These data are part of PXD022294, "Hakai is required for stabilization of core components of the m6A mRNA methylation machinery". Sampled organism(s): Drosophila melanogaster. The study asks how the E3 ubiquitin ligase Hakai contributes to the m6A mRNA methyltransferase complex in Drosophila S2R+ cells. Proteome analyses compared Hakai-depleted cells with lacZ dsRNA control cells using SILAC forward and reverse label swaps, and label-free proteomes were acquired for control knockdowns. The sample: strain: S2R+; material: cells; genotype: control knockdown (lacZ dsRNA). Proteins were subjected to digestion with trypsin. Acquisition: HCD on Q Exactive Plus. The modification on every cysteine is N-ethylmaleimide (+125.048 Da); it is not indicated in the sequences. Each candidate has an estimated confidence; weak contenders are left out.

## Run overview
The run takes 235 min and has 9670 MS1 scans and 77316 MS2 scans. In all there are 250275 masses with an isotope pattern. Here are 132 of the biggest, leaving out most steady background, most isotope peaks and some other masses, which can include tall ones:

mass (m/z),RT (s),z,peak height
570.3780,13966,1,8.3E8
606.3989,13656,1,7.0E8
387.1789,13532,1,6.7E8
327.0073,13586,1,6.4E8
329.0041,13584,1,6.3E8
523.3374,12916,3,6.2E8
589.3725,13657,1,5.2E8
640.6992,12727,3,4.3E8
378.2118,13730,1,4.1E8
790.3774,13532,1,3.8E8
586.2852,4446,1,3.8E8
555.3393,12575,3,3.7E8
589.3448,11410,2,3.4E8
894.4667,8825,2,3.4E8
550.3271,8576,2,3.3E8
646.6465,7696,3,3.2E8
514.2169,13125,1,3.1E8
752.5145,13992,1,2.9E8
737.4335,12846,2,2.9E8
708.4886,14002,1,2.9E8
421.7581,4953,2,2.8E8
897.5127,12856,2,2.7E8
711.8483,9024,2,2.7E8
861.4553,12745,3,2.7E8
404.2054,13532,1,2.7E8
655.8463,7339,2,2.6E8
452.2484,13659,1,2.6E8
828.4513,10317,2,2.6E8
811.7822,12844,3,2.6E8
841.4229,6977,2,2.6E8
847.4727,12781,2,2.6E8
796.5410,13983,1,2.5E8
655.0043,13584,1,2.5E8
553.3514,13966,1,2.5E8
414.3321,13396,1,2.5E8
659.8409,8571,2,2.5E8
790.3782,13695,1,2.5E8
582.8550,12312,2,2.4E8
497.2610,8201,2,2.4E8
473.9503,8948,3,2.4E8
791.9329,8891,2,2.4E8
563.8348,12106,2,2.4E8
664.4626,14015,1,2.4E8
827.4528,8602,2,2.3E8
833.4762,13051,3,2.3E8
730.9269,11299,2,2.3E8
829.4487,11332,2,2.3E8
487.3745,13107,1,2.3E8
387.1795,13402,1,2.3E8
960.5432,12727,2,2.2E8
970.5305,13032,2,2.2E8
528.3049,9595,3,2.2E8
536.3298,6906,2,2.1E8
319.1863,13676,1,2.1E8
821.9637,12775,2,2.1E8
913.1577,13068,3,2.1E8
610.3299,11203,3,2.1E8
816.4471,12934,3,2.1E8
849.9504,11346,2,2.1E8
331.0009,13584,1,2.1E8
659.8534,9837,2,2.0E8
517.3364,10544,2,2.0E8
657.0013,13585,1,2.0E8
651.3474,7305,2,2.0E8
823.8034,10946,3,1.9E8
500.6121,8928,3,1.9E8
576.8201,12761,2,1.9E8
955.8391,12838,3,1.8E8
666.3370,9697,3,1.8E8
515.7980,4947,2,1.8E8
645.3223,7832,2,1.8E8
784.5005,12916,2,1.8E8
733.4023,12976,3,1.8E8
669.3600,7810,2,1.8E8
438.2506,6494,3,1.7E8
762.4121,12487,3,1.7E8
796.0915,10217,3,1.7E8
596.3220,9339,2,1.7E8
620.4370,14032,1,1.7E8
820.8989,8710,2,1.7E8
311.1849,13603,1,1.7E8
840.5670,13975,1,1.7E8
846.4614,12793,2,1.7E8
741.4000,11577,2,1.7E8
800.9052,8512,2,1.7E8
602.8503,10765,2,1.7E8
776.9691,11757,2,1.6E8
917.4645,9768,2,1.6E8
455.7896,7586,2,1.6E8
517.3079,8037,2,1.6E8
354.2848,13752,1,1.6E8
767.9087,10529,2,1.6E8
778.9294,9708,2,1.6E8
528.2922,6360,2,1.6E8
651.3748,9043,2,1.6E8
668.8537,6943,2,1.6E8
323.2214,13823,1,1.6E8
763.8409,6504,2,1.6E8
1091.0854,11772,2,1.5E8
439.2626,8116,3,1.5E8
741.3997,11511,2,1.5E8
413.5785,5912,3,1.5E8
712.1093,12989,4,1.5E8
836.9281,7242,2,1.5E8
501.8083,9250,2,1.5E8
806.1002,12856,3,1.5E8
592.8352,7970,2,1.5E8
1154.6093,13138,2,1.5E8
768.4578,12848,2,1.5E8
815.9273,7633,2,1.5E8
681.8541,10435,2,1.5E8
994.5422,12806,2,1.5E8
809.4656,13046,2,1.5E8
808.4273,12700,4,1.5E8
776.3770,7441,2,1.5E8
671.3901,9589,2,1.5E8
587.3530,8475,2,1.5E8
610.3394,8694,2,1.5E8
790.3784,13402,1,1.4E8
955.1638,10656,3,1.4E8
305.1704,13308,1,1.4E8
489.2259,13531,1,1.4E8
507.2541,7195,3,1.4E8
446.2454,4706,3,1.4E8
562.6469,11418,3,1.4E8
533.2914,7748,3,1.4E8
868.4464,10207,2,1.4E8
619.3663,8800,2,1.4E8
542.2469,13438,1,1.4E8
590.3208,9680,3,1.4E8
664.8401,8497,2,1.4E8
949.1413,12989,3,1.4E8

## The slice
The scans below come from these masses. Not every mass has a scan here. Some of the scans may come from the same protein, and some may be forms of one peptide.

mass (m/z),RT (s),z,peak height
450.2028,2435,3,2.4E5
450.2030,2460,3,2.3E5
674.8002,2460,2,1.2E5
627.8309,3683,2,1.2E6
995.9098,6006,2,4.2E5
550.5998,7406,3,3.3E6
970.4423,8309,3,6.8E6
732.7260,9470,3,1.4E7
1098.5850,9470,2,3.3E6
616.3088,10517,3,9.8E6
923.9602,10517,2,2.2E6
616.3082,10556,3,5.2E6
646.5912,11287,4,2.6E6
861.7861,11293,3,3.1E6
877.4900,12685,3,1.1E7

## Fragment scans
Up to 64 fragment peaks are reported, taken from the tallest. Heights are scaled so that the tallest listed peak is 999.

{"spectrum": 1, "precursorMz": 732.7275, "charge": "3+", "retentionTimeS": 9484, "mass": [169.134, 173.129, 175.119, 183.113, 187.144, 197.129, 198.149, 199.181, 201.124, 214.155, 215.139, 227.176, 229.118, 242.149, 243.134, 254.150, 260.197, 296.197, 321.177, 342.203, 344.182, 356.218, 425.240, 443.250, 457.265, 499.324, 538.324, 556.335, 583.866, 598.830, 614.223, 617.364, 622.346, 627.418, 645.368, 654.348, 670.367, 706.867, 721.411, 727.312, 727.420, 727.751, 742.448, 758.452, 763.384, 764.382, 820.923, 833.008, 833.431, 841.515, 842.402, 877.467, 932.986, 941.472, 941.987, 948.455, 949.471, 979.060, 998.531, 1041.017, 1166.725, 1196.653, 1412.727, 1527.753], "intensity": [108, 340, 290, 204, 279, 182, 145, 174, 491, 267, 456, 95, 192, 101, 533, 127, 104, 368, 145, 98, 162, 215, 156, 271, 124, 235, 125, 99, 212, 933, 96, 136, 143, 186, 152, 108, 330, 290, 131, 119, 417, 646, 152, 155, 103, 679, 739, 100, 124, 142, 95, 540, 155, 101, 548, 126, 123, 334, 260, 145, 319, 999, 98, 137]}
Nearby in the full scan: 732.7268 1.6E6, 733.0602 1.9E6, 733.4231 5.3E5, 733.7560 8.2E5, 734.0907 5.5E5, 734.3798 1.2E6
ID: VTIELLDSEPEEVDKPAALK
Confidence: 99%
Peak labels: 260.20 is y2, 499.32 is y5, 627.42 is y6, 742.45 is y7, 841.52 is y8, 1196.65 is y11, 598.83 is y11 2+, 1412.73 is y13, 706.87 is y13 2+, 1527.75 is y14, 764.38 is y14 2+, 820.92 is y15 2+, 877.47 is y16 2+, 941.99 is y17 2+, 998.53 is y18 2+, 201.12 is b2, 443.25 is b4, 556.34 is b5, 654.35 is y12-H2O 2+, 932.99 is y17-H2O 2+, 183.11 is b2-H2O, 296.20 is b3-H2O, 425.24 is b4-H2O, 538.32 is b5-H2O, 173.13 is a2, 187.14 is internal TI-CO, 197.13 is internal TI-H2O, 199.18 is internal LL-CO, 215.14 is internal TI, 227.18 is internal LL, 229.12 is internal LD, 243.13 is internal IE, 342.20 is internal LLD, 344.18 is internal TIE, 356.22 is internal IEL, 457.27 is internal TIEL

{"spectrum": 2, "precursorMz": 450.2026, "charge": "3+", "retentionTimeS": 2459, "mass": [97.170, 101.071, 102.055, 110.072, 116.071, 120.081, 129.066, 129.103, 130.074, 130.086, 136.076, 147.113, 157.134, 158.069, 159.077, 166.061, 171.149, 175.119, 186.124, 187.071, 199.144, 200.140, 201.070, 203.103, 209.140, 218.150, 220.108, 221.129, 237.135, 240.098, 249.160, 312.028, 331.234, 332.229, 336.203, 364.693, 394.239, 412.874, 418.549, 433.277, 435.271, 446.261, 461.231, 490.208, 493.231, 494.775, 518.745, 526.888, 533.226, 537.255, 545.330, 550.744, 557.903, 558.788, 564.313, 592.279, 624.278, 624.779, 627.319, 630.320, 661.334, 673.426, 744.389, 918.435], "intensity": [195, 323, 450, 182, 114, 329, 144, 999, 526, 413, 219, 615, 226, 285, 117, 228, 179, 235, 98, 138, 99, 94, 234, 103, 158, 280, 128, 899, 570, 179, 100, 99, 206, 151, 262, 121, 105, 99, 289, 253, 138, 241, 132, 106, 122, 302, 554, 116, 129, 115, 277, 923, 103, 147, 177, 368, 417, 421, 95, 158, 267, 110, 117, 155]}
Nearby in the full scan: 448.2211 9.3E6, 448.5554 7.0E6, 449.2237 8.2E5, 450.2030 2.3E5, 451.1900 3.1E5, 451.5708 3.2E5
ID: TFDREM(ox)SYQR
Confidence: 90%
Peak labels: 175.12 is y1, 493.23 is y7 2+, 550.74 is y8 2+, 624.28 is y9 2+, 461.23 is y7-CH4SO 2+, 518.75 is y8-CH4SO 2+, 592.28 is y9-CH4SO 2+, 221.13 is a2, 101.07 is imm. Q, 102.06 is imm. E, 120.08 is imm. F, 136.08 is imm. Y, 624.78 is y9 2+ isotope

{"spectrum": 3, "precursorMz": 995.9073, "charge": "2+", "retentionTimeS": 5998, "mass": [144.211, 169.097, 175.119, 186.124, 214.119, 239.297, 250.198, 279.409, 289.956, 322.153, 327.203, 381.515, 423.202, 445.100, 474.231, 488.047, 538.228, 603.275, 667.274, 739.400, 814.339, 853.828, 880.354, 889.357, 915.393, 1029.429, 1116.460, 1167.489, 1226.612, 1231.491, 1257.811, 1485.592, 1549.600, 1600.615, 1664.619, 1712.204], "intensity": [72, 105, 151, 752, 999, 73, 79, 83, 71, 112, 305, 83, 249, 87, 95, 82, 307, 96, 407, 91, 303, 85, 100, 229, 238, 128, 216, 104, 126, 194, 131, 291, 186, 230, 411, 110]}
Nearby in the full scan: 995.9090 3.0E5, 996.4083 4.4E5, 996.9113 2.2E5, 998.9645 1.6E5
ID: NVLDGNM(ox)DSNTFEDTM(ox)R
Confidence: 99%
Peak labels: 175.12 is y1, 322.15 is y2, 423.20 is y3, 538.23 is y4, 667.27 is y5, 814.34 is y6, 915.39 is y7, 1029.43 is y8, 1116.46 is y9, 1231.49 is y10, 1549.60 is y13, 1664.62 is y14, 889.36 is y15 2+, 214.12 is b2, 327.20 is b3, 474.23 is y4-CH4SO, 603.28 is y5-CH4SO, 1167.49 is y10-CH4SO, 1485.59 is y13-CH4SO, 1600.62 is y14-CH4SO, 880.35 is y15-H2O 2+, 186.12 is a2

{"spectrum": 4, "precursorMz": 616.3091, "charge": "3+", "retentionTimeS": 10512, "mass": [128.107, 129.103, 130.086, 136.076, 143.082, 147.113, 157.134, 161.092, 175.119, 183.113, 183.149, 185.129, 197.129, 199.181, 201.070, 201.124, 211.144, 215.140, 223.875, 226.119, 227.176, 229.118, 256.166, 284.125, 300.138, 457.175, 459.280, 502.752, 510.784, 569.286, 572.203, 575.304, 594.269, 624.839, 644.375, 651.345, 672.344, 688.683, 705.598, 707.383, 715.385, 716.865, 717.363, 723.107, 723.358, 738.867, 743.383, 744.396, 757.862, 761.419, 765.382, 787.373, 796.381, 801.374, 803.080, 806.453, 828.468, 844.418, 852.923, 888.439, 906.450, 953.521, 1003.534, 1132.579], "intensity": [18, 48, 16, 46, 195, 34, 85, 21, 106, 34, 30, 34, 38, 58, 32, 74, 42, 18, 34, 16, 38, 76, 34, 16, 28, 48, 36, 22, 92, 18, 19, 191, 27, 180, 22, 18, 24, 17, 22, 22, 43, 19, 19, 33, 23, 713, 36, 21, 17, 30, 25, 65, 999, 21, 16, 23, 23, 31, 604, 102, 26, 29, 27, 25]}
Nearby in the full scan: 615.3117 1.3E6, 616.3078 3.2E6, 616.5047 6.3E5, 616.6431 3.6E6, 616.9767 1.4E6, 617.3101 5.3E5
ID: AALDCVELFATEQRR
Confidence: 99%
Peak labels: 175.12 is y1, 459.28 is y3, 510.78 is y8 2+, 575.30 is y9 2+, 624.84 is y10 2+, 738.87 is y11 2+, 796.38 is y12 2+, 852.92 is y13 2+, 888.44 is y14 2+, 143.08 is b2, 256.17 is b3, 672.34 is y5-NH3, 743.38 is y6-NH3, 1003.53 is y8-NH3, 1132.58 is y9-NH3, 787.37 is y12-H2O 2+, 157.13 is internal AL-CO, 185.13 is internal AL, 201.12 is internal LD-CO, 229.12 is internal LD, 457.18 is internal LDC, 572.20 is internal DCVE

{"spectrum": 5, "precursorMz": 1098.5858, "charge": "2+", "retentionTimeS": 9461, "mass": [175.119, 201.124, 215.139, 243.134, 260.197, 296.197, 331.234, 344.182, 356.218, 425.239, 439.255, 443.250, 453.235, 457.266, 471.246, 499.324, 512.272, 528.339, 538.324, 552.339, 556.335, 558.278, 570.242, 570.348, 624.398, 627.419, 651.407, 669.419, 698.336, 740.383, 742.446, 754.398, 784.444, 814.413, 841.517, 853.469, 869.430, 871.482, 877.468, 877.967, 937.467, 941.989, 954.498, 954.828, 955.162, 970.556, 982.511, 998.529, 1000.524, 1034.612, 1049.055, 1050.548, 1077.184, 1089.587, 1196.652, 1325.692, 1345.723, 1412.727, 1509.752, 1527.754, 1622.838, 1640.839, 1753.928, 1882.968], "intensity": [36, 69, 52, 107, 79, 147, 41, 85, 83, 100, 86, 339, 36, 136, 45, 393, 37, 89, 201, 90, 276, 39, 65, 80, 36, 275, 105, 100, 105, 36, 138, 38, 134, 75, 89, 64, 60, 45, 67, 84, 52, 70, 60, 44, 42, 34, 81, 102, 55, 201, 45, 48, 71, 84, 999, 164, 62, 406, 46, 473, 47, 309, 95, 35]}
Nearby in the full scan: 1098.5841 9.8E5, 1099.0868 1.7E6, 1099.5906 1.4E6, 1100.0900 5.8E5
The same neutral mass as scan 1, in a different charge state and at about the same time. The peaks in common include that scan's y7, y8, y11, y13, y14, y16 2+, y17 2+ and y18 2+.
ID: VTIELLDSEPEEVDKPAALK
Confidence: 99%
Peak labels: 260.20 is y2, 331.23 is y3, 499.32 is y5, 627.42 is y6, 742.45 is y7, 841.52 is y8, 970.56 is y9, 1196.65 is y11, 1325.69 is y12, 1412.73 is y13, 1527.75 is y14, 1640.84 is y15, 1753.93 is y16, 877.47 is y16 2+, 1882.97 is y17, 941.99 is y17 2+, 998.53 is y18 2+, 1049.06 is y19 2+, 201.12 is b2, 443.25 is b4, 556.34 is b5, 669.42 is b6, 784.44 is b7, 871.48 is b8, 1000.52 is b9, 1509.75 is y14-H2O, 1622.84 is y15-H2O, 296.20 is b3-H2O, 425.24 is b4-H2O, 538.32 is b5-H2O, 651.41 is b6-H2O, 853.47 is b8-H2O, 982.51 is b9-H2O, 528.34 is a5, 1089.59 is precursor-H2O 2+, 215.14 is internal TI, 243.13 is internal IE, 344.18 is internal TIE, 356.22 is internal IEL, 457.27 is internal TIEL, 471.25 is internal ELLD, 570.24 is internal PEEVD, 698.34 is internal PEEVDK, 877.97 is y16 2+ isotope

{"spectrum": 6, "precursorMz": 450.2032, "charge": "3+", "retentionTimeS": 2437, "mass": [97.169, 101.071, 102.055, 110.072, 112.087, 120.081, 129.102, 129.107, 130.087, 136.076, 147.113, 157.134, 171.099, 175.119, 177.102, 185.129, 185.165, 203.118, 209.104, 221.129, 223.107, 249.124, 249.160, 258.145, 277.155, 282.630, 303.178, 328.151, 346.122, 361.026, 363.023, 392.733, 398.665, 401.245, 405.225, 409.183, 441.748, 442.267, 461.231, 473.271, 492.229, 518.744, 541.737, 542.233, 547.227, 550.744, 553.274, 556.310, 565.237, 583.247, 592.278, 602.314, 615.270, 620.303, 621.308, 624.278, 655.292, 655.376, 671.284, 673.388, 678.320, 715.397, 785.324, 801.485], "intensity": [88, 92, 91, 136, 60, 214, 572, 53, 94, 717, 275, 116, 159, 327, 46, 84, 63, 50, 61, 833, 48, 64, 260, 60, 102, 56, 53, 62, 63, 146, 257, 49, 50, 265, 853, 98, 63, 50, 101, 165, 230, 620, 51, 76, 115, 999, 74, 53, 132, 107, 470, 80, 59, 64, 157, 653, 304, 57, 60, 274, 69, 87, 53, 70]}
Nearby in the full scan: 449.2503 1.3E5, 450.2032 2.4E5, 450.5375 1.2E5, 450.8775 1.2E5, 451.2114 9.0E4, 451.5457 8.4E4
Same precursor as scan 2 and at about the same time. Shared peaks include that scan's y1, y8 2+ and y9 2+.
ID: TFDREM(ox)SYQR
Confidence: 98%
Peak labels: 175.12 is y1, 303.18 is y2, 553.27 is y4, 550.74 is y8 2+, 624.28 is y9 2+, 249.12 is b2, 398.67 is b6 2+, 518.74 is y8-CH4SO 2+, 541.74 is y8-H2O 2+, 542.23 is y8-NH3 2+, 592.28 is y9-CH4SO 2+, 615.27 is y9-H2O 2+, 221.13 is a2, 101.07 is imm. Q, 102.06 is imm. E, 112.09 is imm. R-NH3, 120.08 is imm. F, 136.08 is imm. Y

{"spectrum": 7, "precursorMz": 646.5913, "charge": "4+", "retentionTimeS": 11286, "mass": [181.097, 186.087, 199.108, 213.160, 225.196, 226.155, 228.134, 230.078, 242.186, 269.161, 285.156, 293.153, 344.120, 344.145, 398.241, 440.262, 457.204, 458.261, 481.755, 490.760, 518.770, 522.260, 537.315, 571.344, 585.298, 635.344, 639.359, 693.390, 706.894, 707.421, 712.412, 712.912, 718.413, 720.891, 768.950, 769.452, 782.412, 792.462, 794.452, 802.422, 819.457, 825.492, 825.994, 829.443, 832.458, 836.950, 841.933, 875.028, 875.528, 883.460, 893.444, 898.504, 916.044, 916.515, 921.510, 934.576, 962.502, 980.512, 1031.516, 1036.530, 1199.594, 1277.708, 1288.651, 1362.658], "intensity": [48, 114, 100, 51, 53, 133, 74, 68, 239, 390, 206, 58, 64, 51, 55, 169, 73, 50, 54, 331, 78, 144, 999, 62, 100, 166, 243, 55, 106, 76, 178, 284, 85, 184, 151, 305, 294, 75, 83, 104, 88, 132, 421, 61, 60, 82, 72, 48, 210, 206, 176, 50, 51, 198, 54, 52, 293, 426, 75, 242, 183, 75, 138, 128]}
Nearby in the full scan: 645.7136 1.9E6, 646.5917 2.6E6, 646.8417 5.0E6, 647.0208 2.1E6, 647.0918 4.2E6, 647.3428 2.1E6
ID: LKPKPEIQVEDYYPTFLDM(ox)LK
Confidence: 90%
Peak labels: 522.26 is y4, 635.34 is y5, 782.41 is y6, 883.46 is y7, 980.51 is y8, 490.76 is y8 2+, 242.19 is b2, 934.58 is b8, 1277.71 is b11, 639.36 is b11 2+, 720.89 is b12 2+, 802.42 is b13 2+, 458.26 is y4-CH4SO, 571.34 is y5-CH4SO, 718.41 is y6-CH4SO, 819.46 is y7-CH4SO, 916.52 is y8-CH4SO, 962.50 is y8-H2O, 481.76 is y8-H2O 2+, 344.15 is internal VED, 693.39 is internal PKPEIQ

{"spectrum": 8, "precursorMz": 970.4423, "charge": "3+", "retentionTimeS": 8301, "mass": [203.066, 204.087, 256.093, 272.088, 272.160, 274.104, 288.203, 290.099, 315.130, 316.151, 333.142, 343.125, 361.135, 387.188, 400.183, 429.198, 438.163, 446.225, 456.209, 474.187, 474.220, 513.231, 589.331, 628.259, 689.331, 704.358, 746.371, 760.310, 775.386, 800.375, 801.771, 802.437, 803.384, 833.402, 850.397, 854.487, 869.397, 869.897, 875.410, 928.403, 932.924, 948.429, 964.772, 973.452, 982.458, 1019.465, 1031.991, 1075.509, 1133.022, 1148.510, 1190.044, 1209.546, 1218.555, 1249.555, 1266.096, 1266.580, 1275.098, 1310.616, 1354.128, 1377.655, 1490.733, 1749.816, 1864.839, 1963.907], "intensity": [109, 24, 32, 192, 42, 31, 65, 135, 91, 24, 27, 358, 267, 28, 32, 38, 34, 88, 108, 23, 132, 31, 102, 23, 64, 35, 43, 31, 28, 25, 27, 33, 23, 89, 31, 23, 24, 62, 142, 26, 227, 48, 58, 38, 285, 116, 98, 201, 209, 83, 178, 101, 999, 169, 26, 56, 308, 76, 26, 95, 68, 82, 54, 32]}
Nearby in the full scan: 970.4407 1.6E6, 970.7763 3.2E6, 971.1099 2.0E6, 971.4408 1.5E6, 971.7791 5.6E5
ID: SDSALGNDSVVDGSDIKTEADEDTAELR
Confidence: 99%
Peak labels: 288.20 is y2, 589.33 is y5, 704.36 is y6, 833.40 is y7, 948.43 is y8, 1019.47 is y9, 1148.51 is y10, 1249.56 is y11, 1377.66 is y12, 689.33 is y12 2+, 1490.73 is y13, 803.38 is y14 2+, 1749.82 is y16, 875.41 is y16 2+, 1864.84 is y17, 932.92 is y17 2+, 1963.91 is y18, 982.46 is y18 2+, 1031.99 is y19 2+, 1075.51 is y20 2+, 1133.02 is y21 2+, 1190.04 is y22 2+, 1218.56 is y23 2+, 1275.10 is y24 2+, 1310.62 is y25 2+, 1354.13 is y26 2+, 203.07 is b2, 290.10 is b3, 361.14 is b4, 474.22 is b5, 760.31 is b8, 973.45 is y18-H2O 2+, 1209.55 is y23-H2O 2+, 1266.10 is y24-H2O 2+, 1266.58 is y24-NH3 2+, 272.09 is b3-H2O, 343.13 is b4-H2O, 456.21 is b5-H2O, 513.23 is b6-H2O, 628.26 is b7-NH3, 928.40 is b10-H2O, 333.14 is a4, 446.23 is a5, 964.77 is precursor-NH3 3+, 256.09 is internal DSA-H2O, 272.16 is internal SAL, 274.10 is internal DSA, 316.15 is internal SDI, 387.19 is internal DSAL, 400.18 is internal LGND

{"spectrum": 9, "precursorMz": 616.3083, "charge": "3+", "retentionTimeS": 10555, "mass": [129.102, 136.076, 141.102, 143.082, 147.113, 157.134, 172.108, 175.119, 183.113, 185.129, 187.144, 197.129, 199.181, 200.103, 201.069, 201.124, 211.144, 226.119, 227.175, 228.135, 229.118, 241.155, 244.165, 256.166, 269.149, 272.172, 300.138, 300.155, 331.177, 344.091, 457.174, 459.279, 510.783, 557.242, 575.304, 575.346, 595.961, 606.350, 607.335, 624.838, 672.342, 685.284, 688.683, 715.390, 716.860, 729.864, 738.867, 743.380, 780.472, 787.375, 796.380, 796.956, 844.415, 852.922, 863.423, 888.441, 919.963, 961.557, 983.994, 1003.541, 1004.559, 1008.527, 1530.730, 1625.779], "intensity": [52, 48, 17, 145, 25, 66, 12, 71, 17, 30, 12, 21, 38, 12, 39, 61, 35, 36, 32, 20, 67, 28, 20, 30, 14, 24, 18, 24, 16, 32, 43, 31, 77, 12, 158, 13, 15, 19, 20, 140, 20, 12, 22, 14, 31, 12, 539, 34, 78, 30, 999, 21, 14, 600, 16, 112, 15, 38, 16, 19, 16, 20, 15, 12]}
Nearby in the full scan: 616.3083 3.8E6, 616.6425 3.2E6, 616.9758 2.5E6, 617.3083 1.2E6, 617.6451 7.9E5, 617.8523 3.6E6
Same precursor as scan 4. Shared peaks include scan 4's y3, y8 2+, y9 2+, y10 2+, y11 2+, y12 2+, y13 2+ and y14 2+.
ID: AALDCVELFATEQRR
Confidence: 99%
Peak labels: 175.12 is y1, 459.28 is y3, 510.78 is y8 2+, 575.30 is y9 2+, 624.84 is y10 2+, 738.87 is y11 2+, 796.38 is y12 2+, 852.92 is y13 2+, 888.44 is y14 2+, 143.08 is b2, 256.17 is b3, 672.34 is y5-NH3, 743.38 is y6-NH3, 1003.54 is y8-NH3, 729.86 is y11-H2O 2+, 787.38 is y12-H2O 2+, 844.42 is y13-NH3 2+, 157.13 is internal AL-CO, 185.13 is internal AL, 201.12 is internal LD-CO, 229.12 is internal LD, 300.16 is internal ALD, 344.09 is internal DC, 457.17 is internal LDC

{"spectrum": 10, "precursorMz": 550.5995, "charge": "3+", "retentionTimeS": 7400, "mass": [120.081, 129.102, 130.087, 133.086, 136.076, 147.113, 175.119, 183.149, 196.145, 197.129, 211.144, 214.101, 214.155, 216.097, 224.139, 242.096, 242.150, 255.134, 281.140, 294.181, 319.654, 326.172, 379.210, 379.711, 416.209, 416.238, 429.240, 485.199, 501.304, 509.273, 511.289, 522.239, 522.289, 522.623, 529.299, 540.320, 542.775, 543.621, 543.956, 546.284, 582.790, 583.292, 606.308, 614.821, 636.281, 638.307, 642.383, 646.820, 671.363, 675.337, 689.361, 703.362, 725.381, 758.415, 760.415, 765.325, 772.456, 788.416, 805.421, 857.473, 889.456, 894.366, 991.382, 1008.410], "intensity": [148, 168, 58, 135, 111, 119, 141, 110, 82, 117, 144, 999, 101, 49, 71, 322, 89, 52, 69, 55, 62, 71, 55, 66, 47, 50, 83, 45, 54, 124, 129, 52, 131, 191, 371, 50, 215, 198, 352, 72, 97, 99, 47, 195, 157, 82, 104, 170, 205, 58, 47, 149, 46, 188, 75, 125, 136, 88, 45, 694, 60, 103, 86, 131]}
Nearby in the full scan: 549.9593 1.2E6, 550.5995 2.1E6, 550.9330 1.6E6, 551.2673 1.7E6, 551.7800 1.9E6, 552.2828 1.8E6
ID: KAESILNEENCFK
Confidence: 99%
Peak labels: 147.11 is y1, 294.18 is y2, 522.24 is y3, 636.28 is y4, 765.33 is y5, 894.37 is y6, 1008.41 is y7, 529.30 is b5, 642.38 is b6, 129.10 is y1-H2O, 130.09 is y1-NH3, 991.38 is y7-NH3, 511.29 is b5-H2O, 501.30 is a5, 120.08 is imm. F

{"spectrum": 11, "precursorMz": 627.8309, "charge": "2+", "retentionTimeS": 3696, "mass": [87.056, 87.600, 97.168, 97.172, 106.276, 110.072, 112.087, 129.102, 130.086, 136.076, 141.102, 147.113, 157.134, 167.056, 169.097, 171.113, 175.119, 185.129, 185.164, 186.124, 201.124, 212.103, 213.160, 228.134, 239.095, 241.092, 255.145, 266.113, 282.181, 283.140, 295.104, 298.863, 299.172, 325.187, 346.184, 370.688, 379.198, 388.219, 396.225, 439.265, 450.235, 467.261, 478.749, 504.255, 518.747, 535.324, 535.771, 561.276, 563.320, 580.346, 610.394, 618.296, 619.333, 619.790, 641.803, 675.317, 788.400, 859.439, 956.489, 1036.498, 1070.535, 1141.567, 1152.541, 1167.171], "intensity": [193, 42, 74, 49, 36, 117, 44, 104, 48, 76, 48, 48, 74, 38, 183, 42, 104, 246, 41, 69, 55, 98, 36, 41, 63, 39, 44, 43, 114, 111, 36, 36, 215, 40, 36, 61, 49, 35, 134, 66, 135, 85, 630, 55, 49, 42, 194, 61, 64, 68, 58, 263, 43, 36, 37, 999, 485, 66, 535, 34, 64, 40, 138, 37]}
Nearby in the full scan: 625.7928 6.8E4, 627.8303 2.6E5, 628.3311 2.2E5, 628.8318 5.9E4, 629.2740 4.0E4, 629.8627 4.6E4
ID: LANPALGGGGNTGR
Confidence: 99%
Peak labels: 175.12 is y1, 504.26 is y5, 561.28 is y6, 618.30 is y7, 675.32 is y8, 788.40 is y9, 859.44 is y10, 956.49 is y11, 478.75 is y11 2+, 1070.54 is y12, 535.77 is y12 2+, 1141.57 is y13, 185.13 is b2, 299.17 is b3, 396.23 is b4, 467.26 is b5, 580.35 is b6, 379.20 is b4-NH3, 450.24 is b5-NH3, 563.32 is b6-NH3, 157.13 is a2, 439.27 is a5, 141.10 is internal PA-CO, 169.10 is internal PA, 171.11 is internal LG, 212.10 is internal NP, 228.13 is internal LGG, 282.18 is internal PAL, 283.14 is internal ANP, 87.06 is imm. N, 112.09 is imm. R-NH3

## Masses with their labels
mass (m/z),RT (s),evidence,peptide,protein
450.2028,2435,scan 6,TFDREM(ox)SYQR,Sin3A
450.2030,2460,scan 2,TFDREM(ox)SYQR,Sin3A
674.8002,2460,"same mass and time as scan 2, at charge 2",TFDREM(ox)SYQR,Sin3A
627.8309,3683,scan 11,LANPALGGGGNTGR,Sin3A
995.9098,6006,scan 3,NVLDGNM(ox)DSNTFEDTM(ox)R,Sin3A
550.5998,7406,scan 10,KAESILNEENCFK,Sin3A
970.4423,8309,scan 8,SDSALGNDSVVDGSDIKTEADEDTAELR,Sin3A
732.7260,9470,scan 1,VTIELLDSEPEEVDKPAALK,Sin3A
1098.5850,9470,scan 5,VTIELLDSEPEEVDKPAALK,Sin3A
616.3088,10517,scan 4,AALDCVELFATEQRR,Sin3A
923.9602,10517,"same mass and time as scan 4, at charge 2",AALDCVELFATEQRR,Sin3A
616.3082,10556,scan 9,AALDCVELFATEQRR,Sin3A
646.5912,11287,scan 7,LKPKPEIQVEDYYPTFLDM(ox)LK,Sin3A
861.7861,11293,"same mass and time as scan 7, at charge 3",LKPKPEIQVEDYYPTFLDM(ox)LK,Sin3A
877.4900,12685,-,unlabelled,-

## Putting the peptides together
- Scans 1, 2, 3, 4, 5, 6, 7, 8, 9, 10 and 11: 8 peptides of Paired amphipathic helix protein Sin3a (Sin3A, A0A0B4K765). These scans cover residues 1553-1590, 1622-1636, 1649-1671, 1681-1700 and 1711-1752 of its 2066 residues.